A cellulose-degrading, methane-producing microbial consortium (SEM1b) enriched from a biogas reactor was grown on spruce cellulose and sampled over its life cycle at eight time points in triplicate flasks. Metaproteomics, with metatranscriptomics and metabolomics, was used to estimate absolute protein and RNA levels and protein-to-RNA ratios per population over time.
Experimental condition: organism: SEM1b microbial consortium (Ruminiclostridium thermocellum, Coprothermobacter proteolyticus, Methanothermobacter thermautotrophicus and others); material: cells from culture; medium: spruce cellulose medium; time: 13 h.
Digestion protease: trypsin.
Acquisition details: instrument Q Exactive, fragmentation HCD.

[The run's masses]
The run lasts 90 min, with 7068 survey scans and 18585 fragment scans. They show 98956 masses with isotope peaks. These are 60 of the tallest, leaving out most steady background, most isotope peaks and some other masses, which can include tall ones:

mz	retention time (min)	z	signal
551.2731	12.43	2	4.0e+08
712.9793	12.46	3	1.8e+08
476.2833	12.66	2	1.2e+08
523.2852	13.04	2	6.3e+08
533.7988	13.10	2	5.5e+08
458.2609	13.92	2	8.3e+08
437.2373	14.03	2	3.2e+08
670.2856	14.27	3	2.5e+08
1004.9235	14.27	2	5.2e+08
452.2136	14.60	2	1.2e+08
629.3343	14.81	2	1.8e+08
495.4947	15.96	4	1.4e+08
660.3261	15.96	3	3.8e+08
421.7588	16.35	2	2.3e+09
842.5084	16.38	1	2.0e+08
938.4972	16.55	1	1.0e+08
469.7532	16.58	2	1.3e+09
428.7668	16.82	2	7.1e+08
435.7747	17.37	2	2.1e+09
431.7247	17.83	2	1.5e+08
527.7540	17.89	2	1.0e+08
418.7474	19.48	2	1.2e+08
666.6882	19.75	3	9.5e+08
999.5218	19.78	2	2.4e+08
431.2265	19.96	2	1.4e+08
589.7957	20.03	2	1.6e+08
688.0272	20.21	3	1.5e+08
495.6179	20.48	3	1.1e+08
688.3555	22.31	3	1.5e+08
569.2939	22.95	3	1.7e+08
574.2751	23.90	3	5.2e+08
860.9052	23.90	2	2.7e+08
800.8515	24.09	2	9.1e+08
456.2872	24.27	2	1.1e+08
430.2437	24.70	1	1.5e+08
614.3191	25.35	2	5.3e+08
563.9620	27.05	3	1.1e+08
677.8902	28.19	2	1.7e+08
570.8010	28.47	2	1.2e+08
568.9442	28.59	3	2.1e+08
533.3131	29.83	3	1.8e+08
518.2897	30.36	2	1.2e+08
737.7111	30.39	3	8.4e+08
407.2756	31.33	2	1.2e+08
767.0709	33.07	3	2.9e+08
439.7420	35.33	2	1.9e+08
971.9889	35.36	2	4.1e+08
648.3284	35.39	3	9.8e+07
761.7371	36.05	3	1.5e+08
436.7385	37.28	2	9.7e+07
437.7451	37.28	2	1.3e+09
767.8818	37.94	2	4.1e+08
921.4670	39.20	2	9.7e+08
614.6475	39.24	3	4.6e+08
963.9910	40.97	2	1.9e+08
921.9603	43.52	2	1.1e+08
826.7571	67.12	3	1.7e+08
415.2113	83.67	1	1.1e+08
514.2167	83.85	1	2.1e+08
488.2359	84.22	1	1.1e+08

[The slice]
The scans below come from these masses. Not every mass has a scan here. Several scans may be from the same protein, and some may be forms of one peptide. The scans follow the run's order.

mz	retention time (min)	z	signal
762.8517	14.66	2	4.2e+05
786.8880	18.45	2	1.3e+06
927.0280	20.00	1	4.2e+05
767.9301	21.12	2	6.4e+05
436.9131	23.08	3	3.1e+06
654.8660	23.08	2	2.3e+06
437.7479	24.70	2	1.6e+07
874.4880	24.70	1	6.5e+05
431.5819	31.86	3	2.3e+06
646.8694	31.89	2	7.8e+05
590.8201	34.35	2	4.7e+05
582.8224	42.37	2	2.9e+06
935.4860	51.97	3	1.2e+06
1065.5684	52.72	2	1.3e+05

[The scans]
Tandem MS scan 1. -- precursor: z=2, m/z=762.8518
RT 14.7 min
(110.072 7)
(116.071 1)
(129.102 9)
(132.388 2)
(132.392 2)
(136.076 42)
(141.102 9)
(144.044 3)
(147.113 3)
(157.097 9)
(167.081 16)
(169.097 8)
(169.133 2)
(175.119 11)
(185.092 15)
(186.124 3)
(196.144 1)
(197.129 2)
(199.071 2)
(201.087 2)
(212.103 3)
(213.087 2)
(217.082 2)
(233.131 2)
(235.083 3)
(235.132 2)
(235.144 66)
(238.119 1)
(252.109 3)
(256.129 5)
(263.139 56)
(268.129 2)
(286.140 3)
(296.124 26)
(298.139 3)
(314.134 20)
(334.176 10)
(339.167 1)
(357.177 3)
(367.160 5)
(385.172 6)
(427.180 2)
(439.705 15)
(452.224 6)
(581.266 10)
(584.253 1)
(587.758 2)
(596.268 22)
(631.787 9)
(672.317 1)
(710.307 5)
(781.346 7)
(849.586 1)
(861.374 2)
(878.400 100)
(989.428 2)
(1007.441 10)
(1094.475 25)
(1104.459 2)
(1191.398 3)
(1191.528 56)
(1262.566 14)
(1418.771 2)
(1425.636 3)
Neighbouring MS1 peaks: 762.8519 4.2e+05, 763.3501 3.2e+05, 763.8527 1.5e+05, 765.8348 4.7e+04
Peptide candidates: {"VYAPSEPAEEYNR": "very high, 99%"}
Source protein: Beta-lactamase superfamily hydrolase (Cthe_3155, A3DK71, Acetivibrio thermocellus)
Peaks accounted for:
136.076: immonium Y
141.102: int(AP-CO)
157.097: int(PS-CO)
167.081: int(PS-H2O)
169.097: int(AP)
175.119: y1
185.092: int(PS)
199.071: int(SE-H2O)
201.087: int(AE)
217.082: int(SE)
235.144: a2
238.119: int(APS-H2O)
256.129: int(APS)
263.139: b2
296.124: int(PSE-H2O)
298.139: int(EPA)
314.134: int(PSE)
334.176: b3
385.172: int(APSE)
427.180: int(EPAE)
439.705: y7 2+
452.224: y3
581.266: y4
587.758: y10-NH3 2+
596.268: y10 2+
631.787: y11 2+
710.307: y5
781.346: y6
861.374: y7-NH3
878.400: y7
989.428: y8-H2O
1007.441: y8
1094.475: y9
1191.528: y10
1262.566: y11
1425.636: y12

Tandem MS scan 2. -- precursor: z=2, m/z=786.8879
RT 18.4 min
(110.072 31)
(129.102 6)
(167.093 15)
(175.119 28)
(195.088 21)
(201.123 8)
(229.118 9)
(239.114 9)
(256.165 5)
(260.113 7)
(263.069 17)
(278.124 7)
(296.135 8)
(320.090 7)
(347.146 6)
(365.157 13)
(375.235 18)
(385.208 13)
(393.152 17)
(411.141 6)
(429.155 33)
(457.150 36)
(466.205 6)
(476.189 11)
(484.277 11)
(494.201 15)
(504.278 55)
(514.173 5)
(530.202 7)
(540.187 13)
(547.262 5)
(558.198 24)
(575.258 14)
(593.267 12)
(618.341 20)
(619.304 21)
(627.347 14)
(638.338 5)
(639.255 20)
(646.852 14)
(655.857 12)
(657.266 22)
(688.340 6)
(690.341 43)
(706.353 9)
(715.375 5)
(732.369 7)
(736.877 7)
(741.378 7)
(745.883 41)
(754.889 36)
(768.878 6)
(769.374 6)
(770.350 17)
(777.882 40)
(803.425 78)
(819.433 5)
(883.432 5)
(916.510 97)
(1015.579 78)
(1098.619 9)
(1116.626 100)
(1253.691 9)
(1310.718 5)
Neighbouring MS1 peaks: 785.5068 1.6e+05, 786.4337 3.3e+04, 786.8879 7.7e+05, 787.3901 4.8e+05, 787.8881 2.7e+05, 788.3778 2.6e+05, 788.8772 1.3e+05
Peptide candidates: unidentified

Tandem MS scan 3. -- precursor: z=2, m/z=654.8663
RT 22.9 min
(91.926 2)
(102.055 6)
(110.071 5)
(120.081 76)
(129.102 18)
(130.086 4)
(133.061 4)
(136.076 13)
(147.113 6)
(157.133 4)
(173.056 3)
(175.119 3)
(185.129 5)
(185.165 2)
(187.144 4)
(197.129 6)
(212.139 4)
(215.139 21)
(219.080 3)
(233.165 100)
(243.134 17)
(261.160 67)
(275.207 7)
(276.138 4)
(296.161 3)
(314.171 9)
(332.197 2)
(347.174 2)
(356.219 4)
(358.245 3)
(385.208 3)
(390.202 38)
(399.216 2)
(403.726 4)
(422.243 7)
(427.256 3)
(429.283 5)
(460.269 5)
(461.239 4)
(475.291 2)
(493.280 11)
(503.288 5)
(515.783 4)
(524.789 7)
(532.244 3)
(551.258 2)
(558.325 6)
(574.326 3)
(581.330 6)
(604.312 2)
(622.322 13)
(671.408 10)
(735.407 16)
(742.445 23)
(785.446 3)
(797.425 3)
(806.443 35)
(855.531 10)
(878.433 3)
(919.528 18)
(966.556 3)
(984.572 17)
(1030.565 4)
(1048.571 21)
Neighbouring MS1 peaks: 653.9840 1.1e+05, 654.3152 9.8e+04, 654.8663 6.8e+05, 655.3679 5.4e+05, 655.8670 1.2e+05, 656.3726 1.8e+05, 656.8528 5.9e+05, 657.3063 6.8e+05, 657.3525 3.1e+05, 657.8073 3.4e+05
Peptide candidates: {"FLEIALEAM(+15.99)KK": "very high, 99%"}
Source protein: Metal dependent phosphohydrolase (Cthe_0145, A3DBQ7, Acetivibrio thermocellus)
Peaks accounted for:
102.055: immonium E
120.081: immonium F
129.102: y1-H2O
130.086: y1-NH3
147.113: y1
157.133: int(IA-CO)
185.129: int(IA)
215.139: int(LE-CO)
219.080: int(AM(+15.99))
233.165: a2
243.134: int(LE)
261.160: b2
275.207: y2
276.138: int(M(+15.99)K)
296.161: int(EIA-H2O)
314.171: int(EIA)
347.174: int(AM(+15.99)K)
356.219: int(LEI)
358.245: y3-CH4SO
385.208: int(ALEA)
390.202: b3
403.726: y7 2+
422.243: y3
427.256: int(LEIA)
429.283: y4-CH4SO
460.269: y8 2+
475.291: a4
493.280: y4
503.288: b4
515.783: y9-H2O 2+
524.789: y9 2+
558.325: y5-CH4SO
574.326: b5
581.330: y10 2+
604.312: y5-H2O
622.322: y5
671.408: y6-CH4SO
735.407: y6
742.445: y7-CH4SO
806.443: y7
855.531: y8-CH4SO
919.528: y8
984.572: y9-CH4SO
1030.565: y9-H2O
1048.571: y9

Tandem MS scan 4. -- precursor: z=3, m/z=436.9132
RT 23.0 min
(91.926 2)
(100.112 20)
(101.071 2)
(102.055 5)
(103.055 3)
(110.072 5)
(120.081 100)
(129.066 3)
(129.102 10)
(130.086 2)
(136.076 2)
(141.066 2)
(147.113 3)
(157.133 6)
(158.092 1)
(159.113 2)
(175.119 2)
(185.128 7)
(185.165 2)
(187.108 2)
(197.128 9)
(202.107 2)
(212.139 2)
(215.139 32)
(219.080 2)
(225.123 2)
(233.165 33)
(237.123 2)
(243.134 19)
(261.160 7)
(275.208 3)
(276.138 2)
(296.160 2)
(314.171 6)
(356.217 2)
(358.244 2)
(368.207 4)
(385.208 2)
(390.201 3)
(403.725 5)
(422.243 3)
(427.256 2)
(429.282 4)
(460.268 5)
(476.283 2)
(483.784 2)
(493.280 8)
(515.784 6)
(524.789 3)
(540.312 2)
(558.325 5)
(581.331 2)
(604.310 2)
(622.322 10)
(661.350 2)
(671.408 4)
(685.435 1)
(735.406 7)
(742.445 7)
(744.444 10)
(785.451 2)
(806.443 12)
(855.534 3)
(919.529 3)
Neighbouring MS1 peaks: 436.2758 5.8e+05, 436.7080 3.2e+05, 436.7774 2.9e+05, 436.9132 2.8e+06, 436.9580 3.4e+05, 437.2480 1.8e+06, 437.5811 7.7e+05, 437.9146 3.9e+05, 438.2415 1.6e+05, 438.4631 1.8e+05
Same neutral mass as scan 3, at another charge and at about the same time. Recurring here: scan 3's y5, y6, y7, y7 2+, y8, y8 2+, y9 2+ and y10 2+.
Peptide candidates: {"FLEIALEAM(+15.99)KK": "very high, 99%"}
Source protein: Metal dependent phosphohydrolase (Cthe_0145, A3DBQ7, Acetivibrio thermocellus)
Peaks accounted for:
102.055: immonium E
120.081: immonium F
129.102: y1-H2O
130.086: y1-NH3
147.113: y1
157.133: int(IA-CO)
185.128: int(IA)
215.139: int(LE-CO)
219.080: int(AM(+15.99))
225.123: int(LE-H2O)
233.165: a2
243.134: int(LE)
261.160: b2
275.208: y2
276.138: int(M(+15.99)K)
296.160: int(EIA-H2O)
314.171: int(EIA)
356.217: int(LEI)
358.244: y3-CH4SO
368.207: y6 2+
385.208: int(ALEA)
390.201: b3
403.725: y7 2+
422.243: y3
427.256: int(LEIA)
429.282: y4-CH4SO
460.268: y8 2+
493.280: y4
515.784: y9-H2O 2+
524.789: y9 2+
558.325: y5-CH4SO
581.331: y10 2+
604.310: y5-H2O
622.322: y5
671.408: y6-CH4SO
735.406: y6
742.445: y7-CH4SO
806.443: y7
855.534: y8-CH4SO
919.529: y8

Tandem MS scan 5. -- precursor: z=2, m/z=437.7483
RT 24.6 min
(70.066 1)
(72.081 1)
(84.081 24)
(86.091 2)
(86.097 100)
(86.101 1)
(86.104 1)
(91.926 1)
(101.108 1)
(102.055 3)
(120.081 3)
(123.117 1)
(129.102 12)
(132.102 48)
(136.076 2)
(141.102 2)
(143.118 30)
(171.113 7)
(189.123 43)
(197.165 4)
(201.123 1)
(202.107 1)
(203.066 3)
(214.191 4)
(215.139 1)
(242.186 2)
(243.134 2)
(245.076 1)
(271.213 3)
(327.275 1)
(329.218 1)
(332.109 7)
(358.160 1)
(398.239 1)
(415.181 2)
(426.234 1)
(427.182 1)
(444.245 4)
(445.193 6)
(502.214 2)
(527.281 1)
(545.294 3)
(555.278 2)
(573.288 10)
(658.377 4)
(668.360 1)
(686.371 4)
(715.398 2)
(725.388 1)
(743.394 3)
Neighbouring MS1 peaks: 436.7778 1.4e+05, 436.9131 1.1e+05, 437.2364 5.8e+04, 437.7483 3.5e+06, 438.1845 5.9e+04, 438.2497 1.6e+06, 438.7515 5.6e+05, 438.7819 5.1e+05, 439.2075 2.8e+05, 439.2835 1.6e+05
Peptide candidates: {"KISDELGL": "very high, 99%"}
Source protein: Metal dependent phosphohydrolase (Cthe_0145, A3DBQ7, Acetivibrio thermocellus)
Peaks accounted for:
84.081: immonium K-NH3
86.097: immonium L/I
101.108: a1
102.055: immonium E
132.102: y1
171.113: y2-H2O
189.123: y2
201.123: int(IS)
203.066: int(SD)
214.191: a2
215.139: int(EL-CO)
242.186: b2
243.134: int(EL)
245.076: int(DE)
329.218: b3
332.109: int(SDE)
358.160: int(DEL)
415.181: int(DELG)
426.234: b4-H2O
444.245: b4
445.193: int(ISDE)
545.294: a5
555.278: b5-H2O
573.288: b5
658.377: a6
668.360: b6-H2O
686.371: b6
715.398: a7
725.388: b7-H2O
743.394: b7

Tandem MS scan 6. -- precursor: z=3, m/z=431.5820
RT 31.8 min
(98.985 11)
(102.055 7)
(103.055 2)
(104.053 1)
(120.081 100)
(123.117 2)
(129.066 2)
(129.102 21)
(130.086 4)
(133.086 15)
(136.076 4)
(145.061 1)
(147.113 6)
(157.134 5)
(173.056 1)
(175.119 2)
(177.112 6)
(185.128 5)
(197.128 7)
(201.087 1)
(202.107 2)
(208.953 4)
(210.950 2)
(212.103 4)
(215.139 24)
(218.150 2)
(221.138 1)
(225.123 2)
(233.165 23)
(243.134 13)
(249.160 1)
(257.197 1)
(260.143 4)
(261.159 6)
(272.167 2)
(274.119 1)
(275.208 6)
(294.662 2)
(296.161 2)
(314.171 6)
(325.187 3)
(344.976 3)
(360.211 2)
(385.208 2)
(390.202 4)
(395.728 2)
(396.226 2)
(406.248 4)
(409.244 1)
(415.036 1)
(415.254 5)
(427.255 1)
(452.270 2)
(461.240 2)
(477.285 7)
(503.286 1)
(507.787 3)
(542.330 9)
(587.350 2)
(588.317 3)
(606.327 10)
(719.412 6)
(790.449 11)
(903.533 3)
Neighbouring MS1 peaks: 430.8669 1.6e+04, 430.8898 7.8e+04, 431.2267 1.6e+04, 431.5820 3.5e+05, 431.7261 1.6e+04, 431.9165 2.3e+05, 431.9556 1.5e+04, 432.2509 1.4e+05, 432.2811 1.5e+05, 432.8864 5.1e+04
Against scan 4, the neutral mass is about 15.99 Da lighter. Shared peaks include scan 4's b2, b3, y1 and y2. Shifted by that mass, divided by the ion's charge: that scan's y3 to 406.248, y4 to 477.285, y5 to 606.327, y6 to 719.412, y6 2+ to 360.211.
Peptide candidates: {"FLEIALEAMKK": "very high, 99%"}
Source protein: Metal dependent phosphohydrolase (Cthe_0145, A3DBQ7, Acetivibrio thermocellus)
Peaks accounted for:
102.055: immonium E
104.053: immonium M
120.081: immonium F
129.102: y1-H2O
130.086: y1-NH3
147.113: y1
157.134: int(IA-CO)
185.128: int(IA)
201.087: int(EA)
215.139: int(LE-CO)
225.123: int(LE-H2O)
233.165: a2
243.134: int(LE)
257.197: y2-H2O
260.143: int(MK)
261.159: b2
275.208: y2
294.662: y5-H2O 2+
296.161: int(EIA-H2O)
314.171: int(EIA)
360.211: y6 2+
385.208: int(ALEA)
390.202: b3
395.728: y7 2+
406.248: y3
427.255: int(LEIA)
452.270: y8 2+
477.285: y4
503.286: b4
507.787: y9-H2O 2+
588.317: y5-H2O
606.327: y5
719.412: y6
790.449: y7
903.533: y8

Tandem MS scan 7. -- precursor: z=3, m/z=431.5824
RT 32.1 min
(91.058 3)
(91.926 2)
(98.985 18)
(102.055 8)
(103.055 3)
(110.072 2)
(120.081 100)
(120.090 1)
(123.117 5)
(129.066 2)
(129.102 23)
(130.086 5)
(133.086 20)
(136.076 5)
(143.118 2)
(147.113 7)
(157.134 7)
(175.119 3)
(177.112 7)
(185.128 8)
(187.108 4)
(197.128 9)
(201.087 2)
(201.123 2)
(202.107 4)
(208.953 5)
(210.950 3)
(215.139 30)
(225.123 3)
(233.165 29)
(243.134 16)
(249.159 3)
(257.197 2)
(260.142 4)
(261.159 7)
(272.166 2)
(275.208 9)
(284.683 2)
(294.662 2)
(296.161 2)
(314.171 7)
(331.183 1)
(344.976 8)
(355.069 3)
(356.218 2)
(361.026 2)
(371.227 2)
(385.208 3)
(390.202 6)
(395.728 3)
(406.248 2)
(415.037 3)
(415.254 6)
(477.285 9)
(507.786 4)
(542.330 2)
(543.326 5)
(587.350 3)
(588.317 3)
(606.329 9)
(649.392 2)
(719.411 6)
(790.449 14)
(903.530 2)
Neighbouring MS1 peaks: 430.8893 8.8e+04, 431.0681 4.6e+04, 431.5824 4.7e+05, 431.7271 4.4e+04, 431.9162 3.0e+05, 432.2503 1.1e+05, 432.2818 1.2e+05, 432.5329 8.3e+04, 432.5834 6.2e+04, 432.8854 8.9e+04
The same precursor as scan 6 and at about the same time. Shared peaks include scan 6's y2, y3, y4, y5, y6, y7, y7 2+ and y8.
Peptide candidates: {"FLEIALEAMKK": "very high, 99%"}
Source protein: Metal dependent phosphohydrolase (Cthe_0145, A3DBQ7, Acetivibrio thermocellus)
Peaks accounted for:
102.055: immonium E
120.081: immonium F
129.102: y1-H2O
130.086: y1-NH3
147.113: y1
157.134: int(IA-CO)
185.128: int(IA)
201.087: int(EA)
215.139: int(LE-CO)
225.123: int(LE-H2O)
233.165: a2
243.134: int(LE)
257.197: y2-H2O
260.142: int(MK)
261.159: b2
275.208: y2
294.662: y5-H2O 2+
296.161: int(EIA-H2O)
314.171: int(EIA)
356.218: int(LEI)
385.208: int(ALEA)
390.202: b3
395.728: y7 2+
406.248: y3
477.285: y4
507.786: y9-H2O 2+
588.317: y5-H2O
606.329: y5
719.411: y6
790.449: y7
903.530: y8

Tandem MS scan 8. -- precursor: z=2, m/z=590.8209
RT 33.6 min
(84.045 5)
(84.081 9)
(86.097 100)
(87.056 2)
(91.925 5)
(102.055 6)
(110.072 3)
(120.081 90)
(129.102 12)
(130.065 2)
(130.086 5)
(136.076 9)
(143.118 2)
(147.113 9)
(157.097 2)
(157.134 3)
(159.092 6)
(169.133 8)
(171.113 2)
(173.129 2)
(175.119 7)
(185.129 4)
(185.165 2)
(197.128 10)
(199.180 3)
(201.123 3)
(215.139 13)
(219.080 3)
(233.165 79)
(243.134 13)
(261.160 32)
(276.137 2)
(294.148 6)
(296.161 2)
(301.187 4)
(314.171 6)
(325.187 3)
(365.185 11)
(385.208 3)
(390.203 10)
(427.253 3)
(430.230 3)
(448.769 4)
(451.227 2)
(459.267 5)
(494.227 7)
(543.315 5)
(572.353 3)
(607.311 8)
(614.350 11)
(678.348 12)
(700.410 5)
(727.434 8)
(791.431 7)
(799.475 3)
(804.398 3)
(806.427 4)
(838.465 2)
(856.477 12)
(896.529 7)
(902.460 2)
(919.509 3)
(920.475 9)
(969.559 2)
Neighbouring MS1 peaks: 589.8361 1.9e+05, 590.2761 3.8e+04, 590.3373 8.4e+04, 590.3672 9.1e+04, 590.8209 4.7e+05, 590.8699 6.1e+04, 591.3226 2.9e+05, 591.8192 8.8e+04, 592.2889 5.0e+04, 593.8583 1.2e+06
Relative to scan 4, the neutral mass is about 128.09 Da lighter. Shared peaks include scan 4's b2, b3 and y1. Shifted by that mass: scan 4's y3 to 294.148 (y2 here), y4 to 365.185 (y3 here), y5 to 494.227 (y4 here), y6 to 607.311 (y5 here), y7 to 678.348 (y6 here).
Peptide candidates: {"FLEIALEAM(+15.99)K": "very high, 99%"}
Source protein: Metal dependent phosphohydrolase (Cthe_0145, A3DBQ7, Acetivibrio thermocellus)
Peaks accounted for:
84.045: immonium E-H2O
84.081: immonium K-NH3
86.097: immonium L/I
102.055: immonium E
120.081: immonium F
129.102: y1-H2O
130.086: y1-NH3
147.113: y1
157.134: int(IA-CO)
185.129: int(IA)
215.139: int(LE-CO)
219.080: int(AM(+15.99))
233.165: a2
243.134: int(LE)
261.160: b2
276.137: y2-H2O
294.148: y2
296.161: int(EIA-H2O)
301.187: y3-CH4SO
314.171: int(EIA)
365.185: y3
385.208: int(ALEA)
390.203: b3
427.253: int(LEIA)
430.230: y4-CH4SO
494.227: y4
543.315: y5-CH4SO
607.311: y5
614.350: y6-CH4SO
678.348: y6
727.434: y7-CH4SO
791.431: y7
856.477: y8-CH4SO
902.460: y8-H2O
920.475: y8
969.559: y9-CH4SO
Probably mixed in: LGIPVQLGGGIR (2+, m/z 590.36): b2 171.113, y1 175.119, y5 459.267, y6 572.353, y7 700.410, y8 799.475, y9 896.529

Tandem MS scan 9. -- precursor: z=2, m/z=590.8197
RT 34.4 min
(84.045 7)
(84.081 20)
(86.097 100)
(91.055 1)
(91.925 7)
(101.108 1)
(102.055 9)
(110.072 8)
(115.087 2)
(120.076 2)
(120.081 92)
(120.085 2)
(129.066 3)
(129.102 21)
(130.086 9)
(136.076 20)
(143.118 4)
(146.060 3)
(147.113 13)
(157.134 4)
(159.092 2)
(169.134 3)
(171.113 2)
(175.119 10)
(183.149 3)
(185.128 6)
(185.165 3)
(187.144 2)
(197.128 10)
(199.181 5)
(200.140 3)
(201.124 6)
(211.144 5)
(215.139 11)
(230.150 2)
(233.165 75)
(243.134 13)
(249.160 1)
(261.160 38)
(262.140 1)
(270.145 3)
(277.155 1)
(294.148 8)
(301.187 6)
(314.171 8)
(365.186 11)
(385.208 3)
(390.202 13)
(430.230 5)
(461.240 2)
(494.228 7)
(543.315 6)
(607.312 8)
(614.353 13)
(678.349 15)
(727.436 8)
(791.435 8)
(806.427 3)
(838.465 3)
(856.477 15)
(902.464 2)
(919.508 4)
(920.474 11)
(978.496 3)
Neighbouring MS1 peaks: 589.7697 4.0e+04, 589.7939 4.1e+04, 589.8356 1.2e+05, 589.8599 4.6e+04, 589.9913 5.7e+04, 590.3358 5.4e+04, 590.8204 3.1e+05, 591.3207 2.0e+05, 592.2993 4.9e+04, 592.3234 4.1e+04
The same precursor as scan 8. The peaks in common include that scan's y1, y2, y3, y4, y5, y6, y7 and y8.
Peptide candidates: {"FLEIALEAM(+15.99)K": "very high, 99%"}
Source protein: Metal dependent phosphohydrolase (Cthe_0145, A3DBQ7, Acetivibrio thermocellus)
Peaks accounted for:
84.045: immonium E-H2O
84.081: immonium K-NH3
86.097: immonium L/I
101.108: immonium K
102.055: immonium E
120.081: immonium F
129.102: y1-H2O
130.086: y1-NH3
147.113: y1
157.134: int(IA-CO)
185.128: int(IA)
215.139: int(LE-CO)
230.150: y2-CH4SO
233.165: a2
243.134: int(LE)
261.160: b2
294.148: y2
301.187: y3-CH4SO
314.171: int(EIA)
365.186: y3
385.208: int(ALEA)
390.202: b3
430.230: y4-CH4SO
494.228: y4
543.315: y5-CH4SO
607.312: y5
614.353: y6-CH4SO
678.349: y6
727.436: y7-CH4SO
791.435: y7
856.477: y8-CH4SO
902.464: y8-H2O
920.474: y8

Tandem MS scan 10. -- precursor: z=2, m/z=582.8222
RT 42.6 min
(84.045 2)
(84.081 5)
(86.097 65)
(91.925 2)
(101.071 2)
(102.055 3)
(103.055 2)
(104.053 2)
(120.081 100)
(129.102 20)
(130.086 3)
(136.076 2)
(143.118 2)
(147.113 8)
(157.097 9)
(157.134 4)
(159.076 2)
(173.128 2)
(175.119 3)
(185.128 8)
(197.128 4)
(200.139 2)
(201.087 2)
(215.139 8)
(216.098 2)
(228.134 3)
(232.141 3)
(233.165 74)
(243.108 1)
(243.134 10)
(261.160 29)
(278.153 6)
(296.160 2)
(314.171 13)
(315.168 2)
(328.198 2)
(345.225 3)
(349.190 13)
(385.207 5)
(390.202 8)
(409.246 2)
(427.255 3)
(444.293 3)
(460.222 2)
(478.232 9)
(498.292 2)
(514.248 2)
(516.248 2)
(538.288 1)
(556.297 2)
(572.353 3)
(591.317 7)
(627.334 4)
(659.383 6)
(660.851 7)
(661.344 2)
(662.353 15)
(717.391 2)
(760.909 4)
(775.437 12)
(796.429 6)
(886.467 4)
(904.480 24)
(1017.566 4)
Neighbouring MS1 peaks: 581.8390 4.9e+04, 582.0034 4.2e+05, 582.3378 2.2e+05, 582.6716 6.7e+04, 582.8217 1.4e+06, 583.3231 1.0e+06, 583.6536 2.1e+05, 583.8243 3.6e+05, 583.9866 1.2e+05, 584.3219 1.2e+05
Against scan 9, this peptide measures about 16.00 Da lighter. The peaks in common include that scan's b2, b3 and y1. Moved by the same mass: that scan's y2 to 278.153, y3 to 349.190, y4 to 478.232, y5 to 591.317, y6 to 662.353.
Peptide candidates: {"FLEIALEAMK": "very high, 99%"}
Source protein: Metal dependent phosphohydrolase (Cthe_0145, A3DBQ7, Acetivibrio thermocellus)
Peaks accounted for:
84.045: immonium E-H2O
84.081: immonium K-NH3
86.097: immonium L/I
102.055: immonium E
104.053: immonium M
120.081: immonium F
129.102: y1-H2O
130.086: y1-NH3
147.113: y1
157.134: int(IA-CO)
185.128: int(IA)
201.087: int(EA)
215.139: int(LE-CO)
233.165: a2
243.134: int(LE)
261.160: b2
278.153: y2
296.160: y5 2+
314.171: int(EIA)
349.190: y3
385.207: int(ALEA)
390.202: b3
427.255: int(LEIA)
460.222: y4-H2O
478.232: y4
591.317: y5
662.353: y6
775.437: y7
886.467: y8-H2O
904.480: y8
1017.566: y9

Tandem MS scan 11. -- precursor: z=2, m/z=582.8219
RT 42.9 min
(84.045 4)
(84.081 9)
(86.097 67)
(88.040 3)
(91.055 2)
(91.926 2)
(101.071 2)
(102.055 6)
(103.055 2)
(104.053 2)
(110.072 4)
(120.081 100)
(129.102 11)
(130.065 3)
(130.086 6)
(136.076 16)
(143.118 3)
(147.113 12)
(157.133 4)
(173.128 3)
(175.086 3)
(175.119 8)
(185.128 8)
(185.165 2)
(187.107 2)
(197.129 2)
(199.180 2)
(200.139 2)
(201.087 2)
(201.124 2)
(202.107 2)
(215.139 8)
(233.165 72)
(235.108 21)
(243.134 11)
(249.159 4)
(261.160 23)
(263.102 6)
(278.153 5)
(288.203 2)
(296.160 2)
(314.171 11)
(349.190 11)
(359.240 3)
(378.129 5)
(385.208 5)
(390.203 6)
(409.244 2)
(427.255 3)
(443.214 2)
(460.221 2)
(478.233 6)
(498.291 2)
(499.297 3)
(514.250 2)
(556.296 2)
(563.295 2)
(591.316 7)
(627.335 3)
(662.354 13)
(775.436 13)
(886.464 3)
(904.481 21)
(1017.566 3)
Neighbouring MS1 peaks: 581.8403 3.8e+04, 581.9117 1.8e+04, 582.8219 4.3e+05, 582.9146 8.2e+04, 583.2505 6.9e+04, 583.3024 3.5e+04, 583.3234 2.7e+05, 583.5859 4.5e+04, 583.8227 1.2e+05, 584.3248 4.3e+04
The same precursor as scan 10 and at about the same time. The peaks in common include scan 10's y3, y4, y5, y5 2+, y6, y7, y8 and y9.
Peptide candidates: {"FLEIALEAMK": "very high, 99%"}
Source protein: Metal dependent phosphohydrolase (Cthe_0145, A3DBQ7, Acetivibrio thermocellus)
Peaks accounted for:
84.045: immonium E-H2O
84.081: immonium K-NH3
86.097: immonium L/I
102.055: immonium E
104.053: immonium M
120.081: immonium F
129.102: y1-H2O
130.086: y1-NH3
147.113: y1
157.133: int(IA-CO)
185.128: int(IA)
201.087: int(EA)
215.139: int(LE-CO)
233.165: a2
243.134: int(LE)
261.160: b2
278.153: y2
296.160: y5 2+
314.171: int(EIA)
349.190: y3
385.208: int(ALEA)
390.203: b3
427.255: int(LEIA)
460.221: y4-H2O
478.233: y4
591.316: y5
662.354: y6
775.436: y7
886.464: y8-H2O
904.481: y8
1017.566: y9

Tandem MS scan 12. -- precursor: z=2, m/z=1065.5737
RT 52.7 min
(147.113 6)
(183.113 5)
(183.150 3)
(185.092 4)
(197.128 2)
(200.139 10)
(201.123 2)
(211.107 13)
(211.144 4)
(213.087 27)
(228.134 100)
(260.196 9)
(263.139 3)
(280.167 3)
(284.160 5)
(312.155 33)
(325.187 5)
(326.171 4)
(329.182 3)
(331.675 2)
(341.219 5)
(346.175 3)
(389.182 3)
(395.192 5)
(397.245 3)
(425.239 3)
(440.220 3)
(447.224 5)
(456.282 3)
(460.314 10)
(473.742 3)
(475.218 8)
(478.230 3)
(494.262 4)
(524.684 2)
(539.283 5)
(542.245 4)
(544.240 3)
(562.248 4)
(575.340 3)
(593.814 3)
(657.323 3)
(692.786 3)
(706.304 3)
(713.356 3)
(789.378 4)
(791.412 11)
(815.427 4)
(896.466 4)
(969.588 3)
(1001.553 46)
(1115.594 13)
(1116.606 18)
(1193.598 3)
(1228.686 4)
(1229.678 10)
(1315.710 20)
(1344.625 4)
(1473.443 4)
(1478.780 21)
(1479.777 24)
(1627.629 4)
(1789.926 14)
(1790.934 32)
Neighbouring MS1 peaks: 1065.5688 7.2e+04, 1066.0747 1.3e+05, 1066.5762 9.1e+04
Peptide candidates: {"LNIPDVYSLNPISEDTVLK": "very high, 99%"}
Source protein: Beta-lactamase superfamily hydrolase (Cthe_3155, A3DK71, Acetivibrio thermocellus)
Peaks accounted for:
147.113: y1
183.113: int(SL-H2O)
183.150: int(IP-CO)
185.092: int(PD-CO)
200.139: a2
201.123: int(SL)
211.107: b2-NH3
211.144: int(IP)
213.087: int(PD)
228.134: b2
260.196: y2
263.139: int(VY)
312.155: int(PDV)
325.187: int(NIP)
326.171: int(IPD)
341.219: b3
425.239: int(IPDV)
460.314: y4
475.218: int(PDVY)
478.230: int(YSLN)
542.245: int(PISED)
562.248: int(PDVYS)
575.340: y5
791.412: y7
815.427: b7
1001.553: y9
1115.594: y10
1228.686: y11
1315.710: y12
1478.780: y13
1479.777: y13 13C
1789.926: y16

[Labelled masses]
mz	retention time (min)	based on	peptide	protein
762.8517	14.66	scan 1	VYAPSEPAEEYNR	Beta-lactamase superfamily hydrolase (A3DK71)
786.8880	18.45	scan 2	no label	-
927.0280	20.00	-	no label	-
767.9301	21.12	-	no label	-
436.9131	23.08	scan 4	FLEIALEAM(+15.99)KK	Metal dependent phosphohydrolase (A3DBQ7)
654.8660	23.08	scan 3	FLEIALEAM(+15.99)KK	Metal dependent phosphohydrolase (A3DBQ7)
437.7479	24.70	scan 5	KISDELGL	Metal dependent phosphohydrolase (A3DBQ7)
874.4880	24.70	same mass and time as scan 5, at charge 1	KISDELGL	Metal dependent phosphohydrolase (A3DBQ7)
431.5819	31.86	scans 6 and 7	FLEIALEAMKK	Metal dependent phosphohydrolase (A3DBQ7)
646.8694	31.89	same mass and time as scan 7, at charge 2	FLEIALEAMKK	Metal dependent phosphohydrolase (A3DBQ7)
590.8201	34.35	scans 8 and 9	FLEIALEAM(+15.99)K	Metal dependent phosphohydrolase (A3DBQ7)
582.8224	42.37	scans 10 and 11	FLEIALEAMK	Metal dependent phosphohydrolase (A3DBQ7)
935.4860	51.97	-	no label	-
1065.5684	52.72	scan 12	LNIPDVYSLNPISEDTVLK	Beta-lactamase superfamily hydrolase (A3DK71)

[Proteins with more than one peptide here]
- Scans 1 and 12: 2 peptides of Beta-lactamase superfamily hydrolase (Cthe_3155, A3DK71, Acetivibrio thermocellus). These scans cover residues 90-121 of its 244 residues.
- Scans 3, 4, 5, 6, 7, 8, 9, 10 and 11: 3 peptides of Metal dependent phosphohydrolase (Cthe_0145, A3DBQ7, Acetivibrio thermocellus). These scans cover residues 166-183 of its 183 residues.